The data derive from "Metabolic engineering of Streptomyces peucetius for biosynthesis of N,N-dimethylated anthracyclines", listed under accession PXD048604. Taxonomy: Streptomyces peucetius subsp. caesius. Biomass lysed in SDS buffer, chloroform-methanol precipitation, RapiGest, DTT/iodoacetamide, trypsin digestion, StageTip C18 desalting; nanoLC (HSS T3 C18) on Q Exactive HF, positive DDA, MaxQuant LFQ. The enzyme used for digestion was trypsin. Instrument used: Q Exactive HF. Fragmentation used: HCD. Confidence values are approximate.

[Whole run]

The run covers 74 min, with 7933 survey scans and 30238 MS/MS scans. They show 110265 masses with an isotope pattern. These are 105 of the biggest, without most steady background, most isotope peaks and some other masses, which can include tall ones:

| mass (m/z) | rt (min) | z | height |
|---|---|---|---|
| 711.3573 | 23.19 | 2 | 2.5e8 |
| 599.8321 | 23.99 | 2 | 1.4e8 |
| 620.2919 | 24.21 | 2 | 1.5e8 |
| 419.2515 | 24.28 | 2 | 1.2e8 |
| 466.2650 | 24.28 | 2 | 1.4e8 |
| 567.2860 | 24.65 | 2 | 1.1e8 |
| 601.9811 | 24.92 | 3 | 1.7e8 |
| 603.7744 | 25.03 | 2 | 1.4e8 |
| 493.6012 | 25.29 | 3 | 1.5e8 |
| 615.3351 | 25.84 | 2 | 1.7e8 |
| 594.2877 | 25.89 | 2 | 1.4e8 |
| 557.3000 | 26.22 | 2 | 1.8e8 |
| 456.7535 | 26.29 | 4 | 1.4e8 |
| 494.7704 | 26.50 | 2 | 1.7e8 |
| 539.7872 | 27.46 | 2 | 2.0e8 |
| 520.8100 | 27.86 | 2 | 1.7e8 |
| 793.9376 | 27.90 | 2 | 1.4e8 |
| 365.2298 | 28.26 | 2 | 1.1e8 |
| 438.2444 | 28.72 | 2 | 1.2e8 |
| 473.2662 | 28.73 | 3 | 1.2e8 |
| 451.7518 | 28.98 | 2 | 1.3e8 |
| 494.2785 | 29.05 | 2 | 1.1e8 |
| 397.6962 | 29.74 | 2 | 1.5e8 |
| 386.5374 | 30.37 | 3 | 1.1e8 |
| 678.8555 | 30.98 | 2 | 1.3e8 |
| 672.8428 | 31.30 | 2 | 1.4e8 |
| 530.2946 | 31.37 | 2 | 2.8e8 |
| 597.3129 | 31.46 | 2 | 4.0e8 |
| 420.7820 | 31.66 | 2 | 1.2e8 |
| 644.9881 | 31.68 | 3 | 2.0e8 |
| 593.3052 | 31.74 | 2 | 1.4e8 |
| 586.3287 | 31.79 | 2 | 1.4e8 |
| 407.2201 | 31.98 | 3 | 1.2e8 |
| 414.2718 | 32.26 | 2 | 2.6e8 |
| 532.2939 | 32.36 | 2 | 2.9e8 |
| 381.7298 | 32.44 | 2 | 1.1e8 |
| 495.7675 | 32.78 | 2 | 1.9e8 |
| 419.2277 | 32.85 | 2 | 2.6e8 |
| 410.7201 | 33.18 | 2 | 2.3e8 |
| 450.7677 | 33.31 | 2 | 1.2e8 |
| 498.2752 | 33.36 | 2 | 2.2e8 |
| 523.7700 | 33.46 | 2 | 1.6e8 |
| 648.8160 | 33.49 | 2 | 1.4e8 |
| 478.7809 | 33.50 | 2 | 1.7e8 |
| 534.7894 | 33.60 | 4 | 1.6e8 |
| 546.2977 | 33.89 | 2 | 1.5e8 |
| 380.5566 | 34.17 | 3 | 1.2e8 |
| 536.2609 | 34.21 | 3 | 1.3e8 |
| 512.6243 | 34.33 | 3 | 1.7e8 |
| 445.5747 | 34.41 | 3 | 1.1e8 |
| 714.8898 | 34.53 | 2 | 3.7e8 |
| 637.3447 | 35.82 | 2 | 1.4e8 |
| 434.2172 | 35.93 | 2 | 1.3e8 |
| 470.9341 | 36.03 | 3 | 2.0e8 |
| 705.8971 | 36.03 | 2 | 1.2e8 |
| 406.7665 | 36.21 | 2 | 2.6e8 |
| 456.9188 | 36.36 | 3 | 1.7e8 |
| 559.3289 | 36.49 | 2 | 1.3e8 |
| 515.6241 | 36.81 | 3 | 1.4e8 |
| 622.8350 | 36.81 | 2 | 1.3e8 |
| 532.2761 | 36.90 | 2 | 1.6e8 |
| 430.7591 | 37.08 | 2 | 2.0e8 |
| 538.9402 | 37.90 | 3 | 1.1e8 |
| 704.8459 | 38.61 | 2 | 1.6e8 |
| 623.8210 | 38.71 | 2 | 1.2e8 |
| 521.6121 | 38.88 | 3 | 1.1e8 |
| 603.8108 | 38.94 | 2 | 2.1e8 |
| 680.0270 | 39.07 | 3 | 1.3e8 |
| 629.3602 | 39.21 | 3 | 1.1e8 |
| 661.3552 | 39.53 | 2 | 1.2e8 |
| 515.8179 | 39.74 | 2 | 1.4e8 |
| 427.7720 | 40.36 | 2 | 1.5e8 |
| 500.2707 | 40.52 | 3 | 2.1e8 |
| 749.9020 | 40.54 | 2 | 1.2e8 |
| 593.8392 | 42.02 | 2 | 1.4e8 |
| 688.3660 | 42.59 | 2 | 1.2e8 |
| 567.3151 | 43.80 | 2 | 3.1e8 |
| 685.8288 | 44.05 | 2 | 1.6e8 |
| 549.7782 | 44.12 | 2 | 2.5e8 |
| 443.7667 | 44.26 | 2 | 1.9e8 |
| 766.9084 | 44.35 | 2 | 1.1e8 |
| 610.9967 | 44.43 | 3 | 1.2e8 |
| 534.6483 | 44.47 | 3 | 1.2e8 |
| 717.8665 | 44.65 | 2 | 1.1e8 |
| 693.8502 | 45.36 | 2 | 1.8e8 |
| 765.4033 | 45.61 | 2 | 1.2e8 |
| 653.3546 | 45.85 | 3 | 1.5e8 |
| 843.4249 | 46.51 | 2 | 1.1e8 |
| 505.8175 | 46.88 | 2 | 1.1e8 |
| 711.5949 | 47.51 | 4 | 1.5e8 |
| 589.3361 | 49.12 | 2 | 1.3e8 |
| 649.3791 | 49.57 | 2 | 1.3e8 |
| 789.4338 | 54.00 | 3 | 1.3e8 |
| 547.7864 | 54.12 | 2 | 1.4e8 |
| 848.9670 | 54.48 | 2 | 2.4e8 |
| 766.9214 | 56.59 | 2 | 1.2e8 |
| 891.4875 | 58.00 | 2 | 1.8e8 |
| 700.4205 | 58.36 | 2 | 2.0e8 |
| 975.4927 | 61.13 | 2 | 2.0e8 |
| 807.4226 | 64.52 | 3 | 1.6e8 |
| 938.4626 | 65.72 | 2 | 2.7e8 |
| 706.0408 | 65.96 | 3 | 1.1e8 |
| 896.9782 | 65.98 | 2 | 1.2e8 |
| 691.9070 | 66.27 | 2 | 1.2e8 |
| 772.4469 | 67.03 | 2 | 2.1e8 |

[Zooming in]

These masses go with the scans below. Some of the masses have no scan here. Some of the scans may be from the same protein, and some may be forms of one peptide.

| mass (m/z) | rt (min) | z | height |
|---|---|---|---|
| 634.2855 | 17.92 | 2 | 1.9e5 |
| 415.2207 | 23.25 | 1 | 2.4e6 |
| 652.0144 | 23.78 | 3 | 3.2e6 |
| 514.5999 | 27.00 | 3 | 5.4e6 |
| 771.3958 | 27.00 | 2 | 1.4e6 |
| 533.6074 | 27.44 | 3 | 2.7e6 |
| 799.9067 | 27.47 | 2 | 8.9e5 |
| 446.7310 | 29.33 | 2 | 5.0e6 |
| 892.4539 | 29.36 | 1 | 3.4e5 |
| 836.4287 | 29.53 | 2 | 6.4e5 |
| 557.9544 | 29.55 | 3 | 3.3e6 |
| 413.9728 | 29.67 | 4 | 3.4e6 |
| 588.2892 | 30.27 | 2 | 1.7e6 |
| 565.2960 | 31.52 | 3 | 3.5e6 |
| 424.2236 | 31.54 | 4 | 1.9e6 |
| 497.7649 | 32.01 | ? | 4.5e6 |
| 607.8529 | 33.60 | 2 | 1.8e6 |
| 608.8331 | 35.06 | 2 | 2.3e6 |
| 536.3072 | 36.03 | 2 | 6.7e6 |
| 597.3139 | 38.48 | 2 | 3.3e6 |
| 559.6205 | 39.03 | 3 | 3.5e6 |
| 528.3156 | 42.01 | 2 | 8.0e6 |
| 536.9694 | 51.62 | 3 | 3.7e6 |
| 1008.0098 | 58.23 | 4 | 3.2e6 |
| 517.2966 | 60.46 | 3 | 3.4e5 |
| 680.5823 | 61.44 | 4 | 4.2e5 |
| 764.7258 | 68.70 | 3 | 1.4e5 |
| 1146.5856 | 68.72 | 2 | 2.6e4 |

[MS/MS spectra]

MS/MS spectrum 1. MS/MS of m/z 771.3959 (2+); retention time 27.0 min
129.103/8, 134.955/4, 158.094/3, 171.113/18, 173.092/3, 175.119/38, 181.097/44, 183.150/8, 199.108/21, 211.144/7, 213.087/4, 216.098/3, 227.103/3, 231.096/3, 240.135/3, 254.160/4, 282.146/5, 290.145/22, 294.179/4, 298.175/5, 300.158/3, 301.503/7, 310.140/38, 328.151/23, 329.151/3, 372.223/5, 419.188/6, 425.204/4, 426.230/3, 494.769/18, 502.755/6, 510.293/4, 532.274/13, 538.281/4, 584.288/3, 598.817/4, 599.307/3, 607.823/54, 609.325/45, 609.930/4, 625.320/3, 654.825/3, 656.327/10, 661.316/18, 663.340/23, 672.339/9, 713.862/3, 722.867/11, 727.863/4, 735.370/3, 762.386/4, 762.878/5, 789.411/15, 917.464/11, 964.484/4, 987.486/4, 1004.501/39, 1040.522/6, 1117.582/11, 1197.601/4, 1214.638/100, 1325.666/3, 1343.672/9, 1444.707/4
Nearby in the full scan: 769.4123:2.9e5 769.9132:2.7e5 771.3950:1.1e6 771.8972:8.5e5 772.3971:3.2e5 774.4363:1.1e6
Peptide call: PTEPLSQKEIEDR
Reliability: secure
Also possible: none
Protein: Putative pterin-4-alpha-carbinolamine dehydratase (OGH68_31340, A0ABY6IH66)
Fragment assignments:
- 1214.638: y10
- 607.823: y10 2+
- 181.097: b2-H2O
- 1004.501: y8
- 175.119: y1
- 310.140: b3-H2O
- 663.340: y11-H2O 2+
- 328.151: b3
- 290.145: y2
- 199.108: b2
- 171.113: a2
- 661.316: y5
- 789.411: y6
- 532.274: y4
- 1117.582: y9
- 722.867: y12 2+
- 917.464: y7
- 1343.672: y11
- 672.339: y11 2+
- 183.150: internal-PL-CO
- 211.144: internal-PL
- 419.188: y3
- 502.755: y8 2+
- 762.878: prec-NH3 2+
- 298.175: internal-PLS
- 425.204: b4
- 762.386: prec-H2O 2+
- 538.281: b5
- 598.817: y10-H2O 2+
- 510.293: a5
- 1197.601: y10-NH3
- 213.087: internal-TE-H2O
- 987.486: y8-NH3
- 231.096: internal-TE
- 735.370: b7-H2O
- 1325.666: y11-H2O
- 158.094: y1-NH3
- 599.307: y10-NH3 2+
- 300.158: a3
- 216.098: internal-SQ
- 713.862: y12-H2O 2+
- 625.320: b6
- 227.103: internal-EP

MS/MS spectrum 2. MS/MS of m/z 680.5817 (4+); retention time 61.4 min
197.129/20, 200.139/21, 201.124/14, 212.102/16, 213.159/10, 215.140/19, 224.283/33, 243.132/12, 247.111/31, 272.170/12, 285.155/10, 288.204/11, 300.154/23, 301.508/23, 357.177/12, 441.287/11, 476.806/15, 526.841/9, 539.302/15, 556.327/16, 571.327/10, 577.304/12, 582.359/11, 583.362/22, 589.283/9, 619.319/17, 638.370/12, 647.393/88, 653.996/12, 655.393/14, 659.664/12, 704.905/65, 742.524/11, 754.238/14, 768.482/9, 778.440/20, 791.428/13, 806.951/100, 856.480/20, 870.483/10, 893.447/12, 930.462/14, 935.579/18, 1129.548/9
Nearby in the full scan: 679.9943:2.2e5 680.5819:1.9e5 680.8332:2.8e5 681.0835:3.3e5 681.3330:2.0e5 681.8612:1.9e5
Peptide call: unassigned

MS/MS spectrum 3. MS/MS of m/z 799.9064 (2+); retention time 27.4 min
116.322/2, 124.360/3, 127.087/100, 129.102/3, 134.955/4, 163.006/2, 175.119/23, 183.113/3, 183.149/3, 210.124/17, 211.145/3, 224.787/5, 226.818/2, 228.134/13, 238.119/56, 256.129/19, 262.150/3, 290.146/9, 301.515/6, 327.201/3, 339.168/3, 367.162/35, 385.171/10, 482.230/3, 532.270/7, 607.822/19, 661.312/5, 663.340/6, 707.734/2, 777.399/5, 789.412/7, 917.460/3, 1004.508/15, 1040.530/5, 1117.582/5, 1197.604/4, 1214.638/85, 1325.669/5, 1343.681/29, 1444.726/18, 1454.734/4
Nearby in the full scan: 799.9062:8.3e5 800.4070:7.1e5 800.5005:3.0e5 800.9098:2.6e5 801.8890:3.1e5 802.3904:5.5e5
Compared with scan 1, this peptide measures about 57.02 Da heavier. Shared peaks include scan 1's y5, y6, y7, y8, y9, y10, y10 2+ and y11. Moved by the same mass: that scan's b2 to 256.129, b3 to 385.171, b4 to 482.230.
Peptide call: [Carbamidomethyl]-PTEPLSQKEIEDR
Reliability: probable
Also possible: none
Protein: Putative pterin-4-alpha-carbinolamine dehydratase (OGH68_31340, A0ABY6IH66)
Fragment assignments:
- 127.087: a1
- 1214.638: y10
- 238.119: b2-H2O
- 367.162: b3-H2O
- 1343.681: y11
- 175.119: y1
- 607.822: y10 2+
- 256.129: b2
- 1444.726: y12
- 1004.508: y8
- 228.134: a2
- 385.171: b3
- 290.146: y2
- 532.270: y4
- 789.412: y6
- 663.340: y11-H2O 2+
- 1325.669: y11-H2O
- 1117.582: y9
- 661.312: y5
- 1197.604: y10-NH3
- 917.460: y7
- 183.149: internal-PL-CO
- 211.145: internal-PL
- 482.230: b4

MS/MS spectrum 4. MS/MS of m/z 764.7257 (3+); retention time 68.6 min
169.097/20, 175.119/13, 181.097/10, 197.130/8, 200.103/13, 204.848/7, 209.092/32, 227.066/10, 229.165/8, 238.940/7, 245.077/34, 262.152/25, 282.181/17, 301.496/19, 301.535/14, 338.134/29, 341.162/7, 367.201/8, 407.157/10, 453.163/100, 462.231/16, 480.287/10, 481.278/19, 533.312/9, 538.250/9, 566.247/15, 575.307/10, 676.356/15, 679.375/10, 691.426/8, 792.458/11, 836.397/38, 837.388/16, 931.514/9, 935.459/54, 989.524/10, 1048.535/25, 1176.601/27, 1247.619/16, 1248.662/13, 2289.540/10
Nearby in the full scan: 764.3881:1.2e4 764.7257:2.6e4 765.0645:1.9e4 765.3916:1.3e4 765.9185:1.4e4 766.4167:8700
Peptide call: [Gln->pyro-Glu]-QPEDLPTPALAQIVC[Carbamidomethyl]TLAESR
Reliability: secure
Also possible: none
Protein: Lipoprotein (OGH68_22955, A0ABY6IHY7)
Fragment assignments:
- 453.163: b4
- 935.459: y8
- 836.397: y7
- 245.077: internal-ED
- 209.092: b2
- 338.134: b3
- 1176.601: y10
- 262.152: y2
- 1048.535: y9
- 169.097: internal-PA
- 481.278: internal-PALAQ
- 282.181: internal-PAL
- 1247.619: y11
- 462.231: y4
- 566.247: b5
- 676.356: y6
- 175.119: y1
- 200.103: internal-AQ
- 227.066: internal-ED-H2O
- 575.307: y5
- 181.097: a2
- 538.250: a5

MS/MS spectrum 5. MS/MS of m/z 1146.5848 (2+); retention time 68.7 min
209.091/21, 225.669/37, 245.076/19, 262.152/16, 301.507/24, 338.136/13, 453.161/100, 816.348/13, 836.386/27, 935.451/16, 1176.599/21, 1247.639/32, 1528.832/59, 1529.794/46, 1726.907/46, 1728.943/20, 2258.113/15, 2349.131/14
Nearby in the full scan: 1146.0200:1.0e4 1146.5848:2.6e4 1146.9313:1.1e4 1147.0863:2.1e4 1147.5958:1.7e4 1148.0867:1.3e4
Same neutral mass as scan 4, in a different charge state and at about the same time. Recurring here: scan 4's b2, b3, b4, y2, y7, y8, y10 and y11.
Peptide call: [Gln->pyro-Glu]-QPEDLPTPALAQIVC[Carbamidomethyl]TLAESR
Reliability: secure
Also possible: none
Protein: Lipoprotein (OGH68_22955, A0ABY6IHY7)
Fragment assignments:
- 453.161: b4
- 1528.832: y14
- 1726.907: y16
- 1247.639: y11
- 836.386: y7
- 209.091: b2
- 1176.599: y10
- 245.076: internal-ED
- 262.152: y2
- 935.451: y8
- 338.136: b3

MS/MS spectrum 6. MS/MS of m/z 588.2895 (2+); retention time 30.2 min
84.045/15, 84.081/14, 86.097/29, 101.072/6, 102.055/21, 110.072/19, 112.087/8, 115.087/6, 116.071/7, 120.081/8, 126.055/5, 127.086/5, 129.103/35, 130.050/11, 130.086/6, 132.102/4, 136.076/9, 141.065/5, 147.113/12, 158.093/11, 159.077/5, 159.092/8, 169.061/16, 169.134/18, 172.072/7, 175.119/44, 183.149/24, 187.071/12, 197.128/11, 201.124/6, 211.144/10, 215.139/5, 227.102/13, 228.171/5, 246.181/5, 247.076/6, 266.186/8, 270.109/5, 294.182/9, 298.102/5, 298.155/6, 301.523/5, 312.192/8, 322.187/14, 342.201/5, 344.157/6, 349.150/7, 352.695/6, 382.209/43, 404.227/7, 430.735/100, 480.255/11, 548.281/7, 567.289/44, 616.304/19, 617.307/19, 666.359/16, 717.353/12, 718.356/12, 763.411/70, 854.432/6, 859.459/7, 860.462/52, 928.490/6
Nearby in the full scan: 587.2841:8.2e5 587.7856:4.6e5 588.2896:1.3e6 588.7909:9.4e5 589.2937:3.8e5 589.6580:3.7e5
Peptide call: EGEPPVSGTFR
Reliability: secure
Also possible: none
Protein: Alpha-1,4-glucan:maltose-1-phosphate maltosyltransferase (glgE, A0ABY6IEZ7)
Fragment assignments:
- 430.735: y8 2+
- 763.411: y7
- 860.462: y8
- 567.289: y5
- 175.119: y1
- 382.209: y7 2+
- 102.055: a1
- 169.134: internal-PV-CO
- 169.061: b2-H2O
- 666.359: y6
- 84.045: imm(E-H2O)
- 322.187: y2
- 227.102: internal-EP
- 187.071: b2
- 480.255: y4
- 158.093: y1-NH3
- 197.128: internal-PV
- 294.182: internal-PPV
- 120.081: imm(F)
- 112.087: imm(R-NH3)
- 159.077: a2
- 298.102: b3-H2O

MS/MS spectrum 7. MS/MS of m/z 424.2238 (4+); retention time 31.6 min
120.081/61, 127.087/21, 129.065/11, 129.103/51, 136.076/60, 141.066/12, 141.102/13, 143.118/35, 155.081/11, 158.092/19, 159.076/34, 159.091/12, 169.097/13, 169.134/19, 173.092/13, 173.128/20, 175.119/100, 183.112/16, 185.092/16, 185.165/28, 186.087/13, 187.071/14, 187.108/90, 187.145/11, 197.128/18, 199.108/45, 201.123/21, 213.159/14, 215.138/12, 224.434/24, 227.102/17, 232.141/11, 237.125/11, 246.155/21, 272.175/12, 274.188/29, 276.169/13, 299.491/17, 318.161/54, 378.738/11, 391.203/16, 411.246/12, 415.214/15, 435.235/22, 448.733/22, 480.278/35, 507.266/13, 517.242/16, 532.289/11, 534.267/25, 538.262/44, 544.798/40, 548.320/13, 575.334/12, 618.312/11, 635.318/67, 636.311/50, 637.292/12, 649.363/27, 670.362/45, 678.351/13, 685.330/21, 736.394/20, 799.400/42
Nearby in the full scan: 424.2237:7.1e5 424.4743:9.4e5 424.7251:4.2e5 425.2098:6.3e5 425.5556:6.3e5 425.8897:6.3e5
Peptide call: C[Carbamidomethyl]KDLPALPEGTTHVR
Reliability: secure
Also possible: none
Protein: 5-hydroxyisourate hydrolase (uraH, A0ABY6IE73)
Fragment assignments:
- 175.119: y1
- 670.362: y6
- 799.400: y7
- 274.188: y2
- 448.733: y8 2+
- 685.330: b6
- 158.092: y1-NH3
- 299.491: y8 3+
- 391.203: b7-NH3 2+
- 517.242: b4
- 411.246: y3
- 532.289: y10-NH3 2+

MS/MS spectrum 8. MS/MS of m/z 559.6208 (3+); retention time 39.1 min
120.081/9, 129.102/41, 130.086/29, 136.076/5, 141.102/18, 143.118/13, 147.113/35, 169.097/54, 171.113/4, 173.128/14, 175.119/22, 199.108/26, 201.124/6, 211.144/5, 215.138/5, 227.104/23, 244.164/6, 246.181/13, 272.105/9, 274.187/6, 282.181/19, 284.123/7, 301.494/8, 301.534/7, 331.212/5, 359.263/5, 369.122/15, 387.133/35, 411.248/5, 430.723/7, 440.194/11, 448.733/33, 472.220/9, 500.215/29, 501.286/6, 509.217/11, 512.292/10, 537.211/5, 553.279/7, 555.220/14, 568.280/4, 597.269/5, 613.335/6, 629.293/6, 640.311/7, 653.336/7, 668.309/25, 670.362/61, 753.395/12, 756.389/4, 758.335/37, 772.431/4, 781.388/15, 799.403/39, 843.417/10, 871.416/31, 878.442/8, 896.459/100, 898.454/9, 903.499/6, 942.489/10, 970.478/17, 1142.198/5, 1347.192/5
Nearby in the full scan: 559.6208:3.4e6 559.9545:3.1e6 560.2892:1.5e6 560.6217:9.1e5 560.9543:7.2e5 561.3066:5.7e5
Relative to scan 7, this peptide measures about 17.03 Da lighter. The peaks in common include scan 7's y1, y2, y3, y6, y7 and y8 2+. Moved by the same mass: that scan's b4 to 500.215, b6 to 668.309.
Peptide call: C[Pyro-carbamidomethyl]KDLPALPEGTTHVR
Reliability: favoured
Also possible: none
Protein: 5-hydroxyisourate hydrolase (uraH, A0ABY6IE73), if the peptide is right
Fragment assignments:
- 896.459: y8
- 670.362: y6
- 169.097: internal-PA
- 799.403: y7
- 387.133: b3
- 448.733: y8 2+
- 500.215: b4
- 199.108: internal-PE-CO
- 668.309: b6
- 227.104: internal-PE
- 175.119: y1
- 282.181: internal-LPA
- 141.102: internal-PA-CO
- 781.388: b7
- 369.122: b3-H2O
- 753.395: a7
- 512.292: y4
- 272.105: b2
- 472.220: a4
- 878.442: b8
- 284.123: internal-PEG
- 430.723: b8-H2O 2+
- 640.311: a6
- 653.336: y6-NH3
- 274.187: y2
- 613.335: y5
- 411.248: y3
- 211.144: internal-LP
- 597.269: b5

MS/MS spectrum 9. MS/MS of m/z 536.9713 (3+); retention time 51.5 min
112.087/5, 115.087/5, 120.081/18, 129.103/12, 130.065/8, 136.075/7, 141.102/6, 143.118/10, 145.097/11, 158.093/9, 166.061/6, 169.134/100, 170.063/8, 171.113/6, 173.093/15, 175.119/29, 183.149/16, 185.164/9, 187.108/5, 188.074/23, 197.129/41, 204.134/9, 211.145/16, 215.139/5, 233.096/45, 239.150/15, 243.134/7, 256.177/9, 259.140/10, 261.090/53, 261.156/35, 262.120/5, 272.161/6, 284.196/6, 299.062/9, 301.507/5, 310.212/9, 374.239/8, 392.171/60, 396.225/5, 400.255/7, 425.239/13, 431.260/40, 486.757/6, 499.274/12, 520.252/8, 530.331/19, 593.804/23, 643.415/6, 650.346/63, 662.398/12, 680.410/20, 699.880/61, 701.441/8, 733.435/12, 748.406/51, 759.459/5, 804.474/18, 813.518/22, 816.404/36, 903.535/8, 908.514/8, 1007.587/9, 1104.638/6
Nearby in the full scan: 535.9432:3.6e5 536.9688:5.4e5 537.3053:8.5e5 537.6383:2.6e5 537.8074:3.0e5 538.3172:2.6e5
Peptide call: IPVLDVRPLVDC[Carbamidomethyl]GR
Reliability: secure
Also possible: none
Protein: Alpha-1,4-glucan:maltose-1-phosphate maltosyltransferase (glgE, A0ABY6IEZ7)
Fragment assignments:
- 650.346: y11 2+
- 699.880: y12 2+
- 392.171: y3
- 748.406: y13 2+
- 816.404: y7
- 175.119: y1
- 593.804: y10 2+
- 188.074: y3-NH3 2+
- 680.410: internal-PVLDVR
- 183.149: a2
- 211.145: b2
- 425.239: internal-PVLD
- 499.274: y13 3+
- 158.093: y1-NH3
- 310.212: b3
- 486.757: y8 2+
- 112.087: imm(R-NH3)

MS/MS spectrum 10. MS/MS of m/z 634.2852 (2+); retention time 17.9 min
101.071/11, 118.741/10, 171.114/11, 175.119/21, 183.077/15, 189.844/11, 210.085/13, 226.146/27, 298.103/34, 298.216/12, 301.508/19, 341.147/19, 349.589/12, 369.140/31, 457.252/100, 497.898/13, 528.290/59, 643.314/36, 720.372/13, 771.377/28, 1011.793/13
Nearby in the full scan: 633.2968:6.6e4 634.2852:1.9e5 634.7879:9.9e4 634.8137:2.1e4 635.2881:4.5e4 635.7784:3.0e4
Peptide call: [Gln->pyro-Glu]-QADAQQDAPANR
Reliability: probable
Also possible: none
Protein: 5-hydroxyisourate hydrolase (uraH, A0ABY6IE73)
Fragment assignments:
- 457.252: y4
- 528.290: y5
- 643.314: y6
- 298.103: b3
- 369.140: b4
- 771.377: y7
- 175.119: y1
- 341.147: a4
- 183.077: b2
- 101.071: imm(Q)

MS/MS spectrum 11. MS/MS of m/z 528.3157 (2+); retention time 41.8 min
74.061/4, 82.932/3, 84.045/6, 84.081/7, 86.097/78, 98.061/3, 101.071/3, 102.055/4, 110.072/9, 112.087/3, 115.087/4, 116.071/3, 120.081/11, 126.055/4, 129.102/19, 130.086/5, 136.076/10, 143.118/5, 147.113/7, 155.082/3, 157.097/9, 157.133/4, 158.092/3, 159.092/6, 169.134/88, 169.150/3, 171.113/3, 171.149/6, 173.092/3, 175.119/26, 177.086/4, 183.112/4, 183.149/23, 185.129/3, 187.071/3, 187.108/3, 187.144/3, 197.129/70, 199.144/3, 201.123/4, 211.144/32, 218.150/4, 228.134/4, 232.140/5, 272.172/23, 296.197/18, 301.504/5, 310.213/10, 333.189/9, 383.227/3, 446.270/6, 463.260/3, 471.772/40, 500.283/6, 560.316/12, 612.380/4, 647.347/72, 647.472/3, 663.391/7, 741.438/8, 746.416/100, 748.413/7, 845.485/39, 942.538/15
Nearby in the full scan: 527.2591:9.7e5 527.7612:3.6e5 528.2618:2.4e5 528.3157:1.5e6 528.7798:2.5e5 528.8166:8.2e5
Peptide call: IPVVSNLTGR
Reliability: uncertain
Also possible: LPVVSNLTGR [uncertain]
These differ only by I and L, which have the same mass.
Fragment assignments under the best match:
- 746.416: y7
- 169.134: internal-PV-CO
- 86.097: imm(L/I)
- 647.347: y6
- 197.129: internal-PV
- 471.772: y9 2+
- 845.485: y8
- 211.144: b2
- 175.119: y1
- 183.149: a2
- 296.197: internal-PVV
- 942.538: y9
- 560.316: y5
- 310.213: b3
- 333.189: y3
- 446.270: y4
- 171.149: internal-VV-CO
- 232.140: y2
- 74.061: imm(T)
- 228.134: internal-NL
- 158.092: y1-NH3
- 112.087: imm(R-NH3)
- 383.227: internal-PVVS
- 187.108: internal-VS
- 463.260: y9-NH3 2+
- 199.144: internal-VV

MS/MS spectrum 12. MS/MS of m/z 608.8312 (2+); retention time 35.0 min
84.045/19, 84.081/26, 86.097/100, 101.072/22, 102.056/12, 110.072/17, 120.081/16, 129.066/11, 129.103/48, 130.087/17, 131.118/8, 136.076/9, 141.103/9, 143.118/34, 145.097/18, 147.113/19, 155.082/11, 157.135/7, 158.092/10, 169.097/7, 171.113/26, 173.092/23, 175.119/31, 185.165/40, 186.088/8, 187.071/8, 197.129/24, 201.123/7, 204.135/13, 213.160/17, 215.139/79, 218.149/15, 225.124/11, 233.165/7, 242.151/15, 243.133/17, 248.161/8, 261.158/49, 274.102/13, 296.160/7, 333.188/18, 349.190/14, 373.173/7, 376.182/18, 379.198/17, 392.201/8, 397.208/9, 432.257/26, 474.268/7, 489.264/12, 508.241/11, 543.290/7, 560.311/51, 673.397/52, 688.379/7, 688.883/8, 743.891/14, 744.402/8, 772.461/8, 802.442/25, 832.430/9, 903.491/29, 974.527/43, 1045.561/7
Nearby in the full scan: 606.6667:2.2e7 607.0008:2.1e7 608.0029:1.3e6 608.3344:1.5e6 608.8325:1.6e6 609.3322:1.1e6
Peptide call: EIATELQVSAR
Reliability: secure
Also possible: none
Fragment assignments:
- 86.097: imm(L/I)
- 215.139: a2
- 673.397: y6
- 560.311: y5
- 974.527: y9
- 175.119: y1
- 903.491: y8
- 432.257: y4
- 802.442: y7
- 173.092: internal-AT
- 101.072: imm(Q)
- 84.045: imm(E-H2O)
- 145.097: internal-AT-CO
- 333.188: y3
- 243.133: b2
- 242.151: internal-LQ
- 102.056: a1
- 225.124: b2-H2O
- 155.082: internal-AT-H2O
- 158.092: y1-NH3
- 397.208: b4-H2O
- 296.160: b3-H2O
- 543.290: y5-NH3

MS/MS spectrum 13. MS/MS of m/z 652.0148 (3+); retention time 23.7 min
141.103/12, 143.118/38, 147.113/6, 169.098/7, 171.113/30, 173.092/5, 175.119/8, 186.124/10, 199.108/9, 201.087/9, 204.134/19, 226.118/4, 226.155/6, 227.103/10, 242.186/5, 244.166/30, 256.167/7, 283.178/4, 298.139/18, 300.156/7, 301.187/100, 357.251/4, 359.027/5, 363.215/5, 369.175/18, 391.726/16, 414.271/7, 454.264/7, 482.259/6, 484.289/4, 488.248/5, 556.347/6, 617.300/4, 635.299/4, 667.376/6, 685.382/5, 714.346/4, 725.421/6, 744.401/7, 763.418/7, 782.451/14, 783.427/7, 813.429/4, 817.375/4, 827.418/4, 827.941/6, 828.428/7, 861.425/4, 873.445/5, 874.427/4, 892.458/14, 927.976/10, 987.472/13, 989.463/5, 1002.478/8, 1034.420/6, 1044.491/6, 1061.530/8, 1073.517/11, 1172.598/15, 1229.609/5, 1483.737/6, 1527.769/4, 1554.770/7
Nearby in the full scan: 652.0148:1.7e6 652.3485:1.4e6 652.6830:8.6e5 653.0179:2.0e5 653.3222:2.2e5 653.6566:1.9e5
Peptide call: not identified

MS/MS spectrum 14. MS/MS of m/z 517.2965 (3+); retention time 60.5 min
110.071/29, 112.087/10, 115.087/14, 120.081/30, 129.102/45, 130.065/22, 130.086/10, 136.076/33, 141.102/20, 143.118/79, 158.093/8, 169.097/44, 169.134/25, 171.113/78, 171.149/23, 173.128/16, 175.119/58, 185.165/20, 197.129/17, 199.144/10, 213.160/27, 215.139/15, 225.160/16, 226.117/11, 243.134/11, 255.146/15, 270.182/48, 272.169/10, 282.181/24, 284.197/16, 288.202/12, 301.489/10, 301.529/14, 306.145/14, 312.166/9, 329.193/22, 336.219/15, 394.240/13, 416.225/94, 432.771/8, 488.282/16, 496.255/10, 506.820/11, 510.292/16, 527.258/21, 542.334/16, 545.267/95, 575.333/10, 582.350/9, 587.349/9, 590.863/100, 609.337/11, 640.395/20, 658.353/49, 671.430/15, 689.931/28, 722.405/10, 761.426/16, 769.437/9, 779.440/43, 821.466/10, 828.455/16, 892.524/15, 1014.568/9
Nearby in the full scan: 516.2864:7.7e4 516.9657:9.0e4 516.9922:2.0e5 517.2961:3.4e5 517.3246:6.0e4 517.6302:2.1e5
Peptide call: SIGHTLLGLLESGPR
Reliability: secure
Also possible: none
Protein: PadR family transcriptional regulator (OGH68_23585, A0ABY6IAX2)
Fragment assignments:
- 545.267: y5
- 416.225: y4
- 175.119: y1
- 658.353: y6
- 779.440: b8
- 110.071: imm(H)
- 329.193: y3
- 527.258: y5-H2O
- 173.128: a2
- 761.426: b8-H2O
- 828.455: y8
- 284.197: internal-LLG
- 488.282: y14 3+
- 255.146: y2-NH3
- 892.524: b9
- 609.337: b6
- 112.087: imm(R-NH3)
- 496.255: b5
- 272.169: y2
- 312.166: y3-NH3
- 158.093: y1-NH3

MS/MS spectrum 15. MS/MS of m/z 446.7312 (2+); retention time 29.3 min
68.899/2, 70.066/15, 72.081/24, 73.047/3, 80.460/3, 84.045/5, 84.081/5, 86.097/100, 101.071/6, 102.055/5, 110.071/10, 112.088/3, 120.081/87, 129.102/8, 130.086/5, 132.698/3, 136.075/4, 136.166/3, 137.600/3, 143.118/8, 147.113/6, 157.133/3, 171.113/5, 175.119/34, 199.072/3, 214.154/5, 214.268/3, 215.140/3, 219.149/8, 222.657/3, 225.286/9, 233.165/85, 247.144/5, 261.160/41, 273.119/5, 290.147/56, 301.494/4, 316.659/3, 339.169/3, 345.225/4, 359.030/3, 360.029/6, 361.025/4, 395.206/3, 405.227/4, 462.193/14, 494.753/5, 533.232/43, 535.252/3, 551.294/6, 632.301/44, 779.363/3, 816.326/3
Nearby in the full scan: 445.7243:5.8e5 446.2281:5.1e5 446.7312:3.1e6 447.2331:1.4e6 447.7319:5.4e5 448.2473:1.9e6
Peptide call: LFVAGDDR
Reliability: secure
Also possible: none
Fragment assignments:
- 86.097: imm(L/I)
- 120.081: imm(F)
- 233.165: a2
- 290.147: y2
- 632.301: y6
- 533.232: y5
- 261.160: b2
- 175.119: y1
- 72.081: imm(V)
- 462.193: y4
- 219.149: internal-FV-CO
- 143.118: internal-VA-CO
- 247.144: internal-FV
- 171.113: internal-VA
- 273.119: y2-NH3
- 779.363: y7
- 112.088: imm(R-NH3)

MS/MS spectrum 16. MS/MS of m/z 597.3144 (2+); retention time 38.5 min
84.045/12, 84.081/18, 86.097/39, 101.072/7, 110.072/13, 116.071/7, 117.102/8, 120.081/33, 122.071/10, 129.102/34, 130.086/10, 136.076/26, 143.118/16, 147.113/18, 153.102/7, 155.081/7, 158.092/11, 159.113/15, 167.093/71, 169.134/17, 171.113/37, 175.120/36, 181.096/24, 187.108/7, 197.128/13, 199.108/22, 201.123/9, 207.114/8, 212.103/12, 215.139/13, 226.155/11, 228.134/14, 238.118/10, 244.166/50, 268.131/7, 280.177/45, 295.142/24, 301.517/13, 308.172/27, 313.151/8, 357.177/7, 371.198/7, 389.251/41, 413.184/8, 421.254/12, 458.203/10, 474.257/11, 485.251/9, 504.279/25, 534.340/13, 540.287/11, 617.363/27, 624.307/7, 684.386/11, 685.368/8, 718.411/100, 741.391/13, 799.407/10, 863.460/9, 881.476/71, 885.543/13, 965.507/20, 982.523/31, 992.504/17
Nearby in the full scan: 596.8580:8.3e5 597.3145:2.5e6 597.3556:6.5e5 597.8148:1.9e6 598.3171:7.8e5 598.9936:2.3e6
Peptide call: GGPTYTIDTLR
Reliability: secure
Also possible: none
Protein: Probable nicotinate-nucleotide adenylyltransferase (nadD, A0ABY6I774)
Fragment assignments:
- 718.411: y6
- 881.476: y7
- 389.251: y3
- 86.097: imm(L/I)
- 175.120: y1
- 982.523: y8
- 617.363: y5
- 136.076: imm(Y)
- 504.279: y4
- 295.142: b4-H2O
- 212.103: b3
- 540.287: y9 2+
- 158.092: y1-NH3
- 458.203: b5-H2O
- 863.460: y7-H2O
- 313.151: b4

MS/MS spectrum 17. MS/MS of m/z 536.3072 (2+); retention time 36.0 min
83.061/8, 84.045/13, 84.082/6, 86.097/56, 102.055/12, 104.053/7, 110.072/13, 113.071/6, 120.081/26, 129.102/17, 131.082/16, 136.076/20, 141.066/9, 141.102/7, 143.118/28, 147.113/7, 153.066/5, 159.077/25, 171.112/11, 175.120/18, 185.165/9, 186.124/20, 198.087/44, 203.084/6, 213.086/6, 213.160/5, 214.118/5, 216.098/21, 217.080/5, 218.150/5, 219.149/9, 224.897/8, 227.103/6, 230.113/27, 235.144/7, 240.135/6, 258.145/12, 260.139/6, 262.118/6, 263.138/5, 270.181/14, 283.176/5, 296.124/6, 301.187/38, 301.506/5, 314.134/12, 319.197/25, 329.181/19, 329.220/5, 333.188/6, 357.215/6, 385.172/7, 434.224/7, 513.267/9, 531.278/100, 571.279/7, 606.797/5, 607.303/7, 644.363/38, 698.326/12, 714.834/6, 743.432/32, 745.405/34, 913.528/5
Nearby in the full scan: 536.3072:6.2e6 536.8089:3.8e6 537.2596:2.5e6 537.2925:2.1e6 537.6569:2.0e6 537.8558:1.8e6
Peptide call: ALAATIPTEGK
Reliability: probable
Also possible: none
Fragment assignments:
- 531.278: y5
- 86.097: imm(L/I)
- 644.363: y6
- 745.405: y7
- 186.124: y2-H2O
- 129.102: y1-H2O
- 84.045: imm(E-H2O)
- 102.055: imm(E)
- 513.267: y5-H2O
- 147.113: y1
- 385.172: internal-PTEG
- 434.224: y4
- 84.082: imm(K-NH3)
- 357.215: internal-LAAT

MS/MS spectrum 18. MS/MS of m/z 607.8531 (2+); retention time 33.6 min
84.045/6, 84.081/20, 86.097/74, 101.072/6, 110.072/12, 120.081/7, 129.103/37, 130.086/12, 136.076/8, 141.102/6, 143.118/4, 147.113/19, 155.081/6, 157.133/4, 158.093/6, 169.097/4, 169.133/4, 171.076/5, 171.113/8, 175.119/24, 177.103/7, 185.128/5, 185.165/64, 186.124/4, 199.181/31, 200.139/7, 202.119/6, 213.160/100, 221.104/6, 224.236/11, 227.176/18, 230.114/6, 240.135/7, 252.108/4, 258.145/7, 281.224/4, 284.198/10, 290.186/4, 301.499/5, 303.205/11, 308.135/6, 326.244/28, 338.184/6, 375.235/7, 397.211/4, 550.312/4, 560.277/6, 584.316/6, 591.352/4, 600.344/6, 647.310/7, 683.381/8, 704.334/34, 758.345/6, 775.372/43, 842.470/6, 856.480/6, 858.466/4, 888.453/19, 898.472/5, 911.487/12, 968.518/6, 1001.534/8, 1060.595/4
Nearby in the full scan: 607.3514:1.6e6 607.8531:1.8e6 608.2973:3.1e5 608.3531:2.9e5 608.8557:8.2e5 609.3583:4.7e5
Peptide call: VLLIAGSGNNQK selected as M+1
Reliability: secure
Also possible: none
Fragment assignments:
- 213.160: b2
- 86.097: imm(L/I)
- 185.165: a2
- 775.372: y8
- 129.103: y1-H2O
- 704.334: y7
- 199.181: internal-LL-CO
- 326.244: b3
- 84.081: imm(K-NH3)
- 888.453: y9
- 147.113: y1
- 227.176: internal-LL
- 130.086: y1-NH3
- 1001.534: y10
- 258.145: y2-NH3
- 647.310: y6
- 758.345: y8-NH3
- 101.072: imm(Q)
- 84.045: imm(Q-NH3)
- 560.277: y5
- 185.128: internal-IA
- 157.133: internal-IA-CO

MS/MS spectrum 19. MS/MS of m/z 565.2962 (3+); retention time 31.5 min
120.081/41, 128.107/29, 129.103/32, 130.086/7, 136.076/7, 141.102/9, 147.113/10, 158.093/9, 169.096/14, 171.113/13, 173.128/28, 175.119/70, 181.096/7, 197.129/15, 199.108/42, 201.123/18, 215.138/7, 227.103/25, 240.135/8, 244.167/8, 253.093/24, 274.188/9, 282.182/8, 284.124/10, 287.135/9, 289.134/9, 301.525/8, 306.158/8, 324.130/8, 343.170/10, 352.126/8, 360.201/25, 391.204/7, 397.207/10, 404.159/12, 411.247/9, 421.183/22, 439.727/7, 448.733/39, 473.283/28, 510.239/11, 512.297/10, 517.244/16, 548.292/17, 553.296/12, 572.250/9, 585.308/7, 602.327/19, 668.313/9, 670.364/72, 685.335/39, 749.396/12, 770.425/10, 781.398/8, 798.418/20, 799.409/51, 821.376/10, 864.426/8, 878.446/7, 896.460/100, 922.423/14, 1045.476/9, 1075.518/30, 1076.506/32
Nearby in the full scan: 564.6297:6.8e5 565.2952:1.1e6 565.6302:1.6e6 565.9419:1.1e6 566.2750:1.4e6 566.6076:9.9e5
Same neutral mass as scan 7, in a different charge state and at about the same time. The peaks in common include scan 7's b4, b6, y1, y2, y3, y6, y7 and y8 2+.
Peptide call: C[Carbamidomethyl]KDLPALPEGTTHVR
Reliability: secure
Also possible: none
Protein: 5-hydroxyisourate hydrolase (uraH, A0ABY6IE73)
Fragment assignments:
- 896.460: y8
- 670.364: y6
- 175.119: y1
- 799.409: y7
- 199.108: internal-PE-CO
- 685.335: b6
- 448.733: y8 2+
- 227.103: internal-PE
- 798.418: b7
- 517.244: b4
- 169.096: internal-PA
- 404.159: b3
- 512.297: y4
- 770.425: a7
- 397.207: internal-DLPA
- 343.170: b6 2+
- 284.124: internal-PEG
- 668.313: b6-NH3
- 158.093: y1-NH3
- 274.188: y2
- 411.247: y3
- 289.134: b2
- 141.102: internal-PA-CO
- 282.182: internal-LPA
- 781.398: b7-NH3
- 878.446: b8-NH3
- 391.204: b7-NH3 2+
- 439.727: b8-NH3 2+

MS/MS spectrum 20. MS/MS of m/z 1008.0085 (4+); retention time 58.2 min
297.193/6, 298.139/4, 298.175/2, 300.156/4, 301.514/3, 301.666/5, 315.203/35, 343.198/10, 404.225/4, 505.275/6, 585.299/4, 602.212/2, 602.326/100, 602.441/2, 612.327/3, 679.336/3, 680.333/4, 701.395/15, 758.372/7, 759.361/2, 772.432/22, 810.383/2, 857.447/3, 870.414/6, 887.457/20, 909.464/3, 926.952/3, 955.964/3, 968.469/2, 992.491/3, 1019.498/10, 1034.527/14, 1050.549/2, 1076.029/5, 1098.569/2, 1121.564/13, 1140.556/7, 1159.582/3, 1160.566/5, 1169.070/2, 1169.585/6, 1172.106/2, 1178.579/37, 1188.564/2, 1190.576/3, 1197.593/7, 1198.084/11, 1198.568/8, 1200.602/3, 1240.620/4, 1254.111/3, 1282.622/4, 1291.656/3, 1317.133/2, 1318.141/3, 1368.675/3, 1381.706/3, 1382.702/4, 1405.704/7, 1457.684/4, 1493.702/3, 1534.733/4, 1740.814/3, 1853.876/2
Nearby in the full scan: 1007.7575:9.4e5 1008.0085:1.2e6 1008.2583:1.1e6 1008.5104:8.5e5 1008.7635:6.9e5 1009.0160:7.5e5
Peptide call: ATGLPGEGPQVM[Oxidation]VIHHEQADLGQLEGGIGSFDAVPTGTAR
Reliability: probable
Also possible: none
Fragment assignments:
- 602.326: y6
- 1178.579: y12
- 315.203: a4
- 772.432: y8
- 887.457: y9
- 701.395: y7
- 1034.527: y10
- 1121.564: y11
- 343.198: b4
- 1405.704: y15
- 505.275: y5
- 301.666: y6 2+
- 1160.566: y12-H2O
- 585.299: y6-NH3
- 1534.733: y16
- 404.225: y4
- 300.156: internal-ADL
- 1291.656: y13
- 759.361: y16-NH3 2+
- 298.175: internal-VPT

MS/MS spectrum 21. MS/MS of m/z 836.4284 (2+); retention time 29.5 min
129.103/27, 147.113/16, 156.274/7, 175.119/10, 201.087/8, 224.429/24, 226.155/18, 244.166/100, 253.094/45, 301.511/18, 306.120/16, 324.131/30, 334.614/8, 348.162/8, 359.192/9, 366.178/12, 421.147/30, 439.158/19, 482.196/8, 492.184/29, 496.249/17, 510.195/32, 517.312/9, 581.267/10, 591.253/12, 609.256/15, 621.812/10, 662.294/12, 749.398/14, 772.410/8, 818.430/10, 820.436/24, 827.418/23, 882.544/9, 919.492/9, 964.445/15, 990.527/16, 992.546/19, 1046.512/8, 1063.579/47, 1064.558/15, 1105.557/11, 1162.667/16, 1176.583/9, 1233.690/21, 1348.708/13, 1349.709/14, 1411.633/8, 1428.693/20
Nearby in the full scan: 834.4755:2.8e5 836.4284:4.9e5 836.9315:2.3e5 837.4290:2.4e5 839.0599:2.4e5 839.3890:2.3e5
Peptide call: EGHDAVAANVVLHDPK
Reliability: secure
Also possible: none
Protein: Alpha-1,4-glucan:maltose-1-phosphate maltosyltransferase (glgE, A0ABY6IEZ7)
Fragment assignments:
- 244.166: y2
- 1063.579: y10
- 253.094: internal-HD
- 510.195: b5
- 421.147: b4-H2O
- 324.131: b3
- 492.184: b5-H2O
- 129.103: y1-H2O
- 827.418: prec-H2O 2+
- 1233.690: y12
- 1428.693: b14
- 992.546: y9
- 439.158: b4
- 226.155: y2-H2O
- 496.249: y4
- 147.113: y1
- 1162.667: y11
- 306.120: b3-H2O
- 964.445: b10
- 609.256: b6
- 1349.709: y13 isotope
- 1348.708: y13
- 662.294: b7-H2O
- 366.178: internal-LHD
- 591.253: b6-H2O
- 581.267: a6
- 359.192: y3
- 1176.583: b12
- 1411.633: b14-NH3
- 482.196: a5

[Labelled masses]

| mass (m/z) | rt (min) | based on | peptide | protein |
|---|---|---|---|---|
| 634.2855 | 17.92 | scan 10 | [Gln->pyro-Glu]-QADAQQDAPANR | uraH |
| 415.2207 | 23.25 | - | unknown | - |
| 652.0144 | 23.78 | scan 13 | unknown | - |
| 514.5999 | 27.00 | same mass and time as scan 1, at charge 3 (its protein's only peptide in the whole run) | PTEPLSQKEIEDR | Putative pterin-4-alpha-carbinolamine dehydratase (A0ABY6IH66) (rests on one peptide) |
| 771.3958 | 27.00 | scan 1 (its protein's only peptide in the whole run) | PTEPLSQKEIEDR | Putative pterin-4-alpha-carbinolamine dehydratase (A0ABY6IH66) (rests on one peptide) |
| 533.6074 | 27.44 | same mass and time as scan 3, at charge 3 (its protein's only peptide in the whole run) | [Carbamidomethyl]-PTEPLSQKEIEDR | Putative pterin-4-alpha-carbinolamine dehydratase (A0ABY6IH66) (rests on one peptide) |
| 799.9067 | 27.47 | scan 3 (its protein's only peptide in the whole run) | [Carbamidomethyl]-PTEPLSQKEIEDR | Putative pterin-4-alpha-carbinolamine dehydratase (A0ABY6IH66) (rests on one peptide) |
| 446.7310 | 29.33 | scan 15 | LFVAGDDR | - |
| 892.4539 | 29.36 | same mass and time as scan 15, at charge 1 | LFVAGDDR | - |
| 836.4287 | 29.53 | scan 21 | EGHDAVAANVVLHDPK | glgE |
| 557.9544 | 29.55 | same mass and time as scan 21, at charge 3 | EGHDAVAANVVLHDPK | glgE |
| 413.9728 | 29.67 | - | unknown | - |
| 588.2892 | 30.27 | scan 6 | EGEPPVSGTFR | glgE |
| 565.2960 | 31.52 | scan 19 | C[Carbamidomethyl]KDLPALPEGTTHVR | uraH |
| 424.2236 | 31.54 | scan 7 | C[Carbamidomethyl]KDLPALPEGTTHVR | uraH |
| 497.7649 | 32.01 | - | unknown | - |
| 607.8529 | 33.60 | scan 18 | VLLIAGSGNNQK selected as M+1 | - |
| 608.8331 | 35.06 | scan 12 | EIATELQVSAR | - |
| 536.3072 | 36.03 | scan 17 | ALAATIPTEGK | - |
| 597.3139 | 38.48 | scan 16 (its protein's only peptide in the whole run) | GGPTYTIDTLR | nadD (rests on one peptide) |
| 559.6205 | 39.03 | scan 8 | C[Pyro-carbamidomethyl]KDLPALPEGTTHVR (uncertain) | uraH, if the peptide is right |
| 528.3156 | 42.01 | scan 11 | IPVVSNLTGR (I or L uncertain) | - |
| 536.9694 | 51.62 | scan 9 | IPVLDVRPLVDC[Carbamidomethyl]GR | glgE |
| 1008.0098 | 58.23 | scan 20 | ATGLPGEGPQVM[Oxidation]VIHHEQADLGQLEGGIGSFDAVPTGTAR | - |
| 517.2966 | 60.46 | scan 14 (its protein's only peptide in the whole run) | SIGHTLLGLLESGPR | PadR family transcriptional regulator (A0ABY6IAX2) (rests on one peptide) |
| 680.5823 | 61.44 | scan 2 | unknown | - |
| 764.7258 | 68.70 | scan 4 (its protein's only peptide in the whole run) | [Gln->pyro-Glu]-QPEDLPTPALAQIVC[Carbamidomethyl]TLAESR | Lipoprotein (A0ABY6IHY7) (rests on one peptide) |
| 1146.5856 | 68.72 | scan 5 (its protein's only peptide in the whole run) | [Gln->pyro-Glu]-QPEDLPTPALAQIVC[Carbamidomethyl]TLAESR | Lipoprotein (A0ABY6IHY7) (rests on one peptide) |

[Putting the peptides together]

- Scans 6, 9 and 21: 3 peptides of Alpha-1,4-glucan:maltose-1-phosphate maltosyltransferase (glgE, A0ABY6IEZ7). These scans cover residues 8-21, 41-56 and 215-225 of its 665 residues.
- Scans 7, 10 and 19: 2 peptides of 5-hydroxyisourate hydrolase (uraH, A0ABY6IE73). These scans cover residues 53-67 and 80-91 of its 132 residues. Scan 8 may belong here too.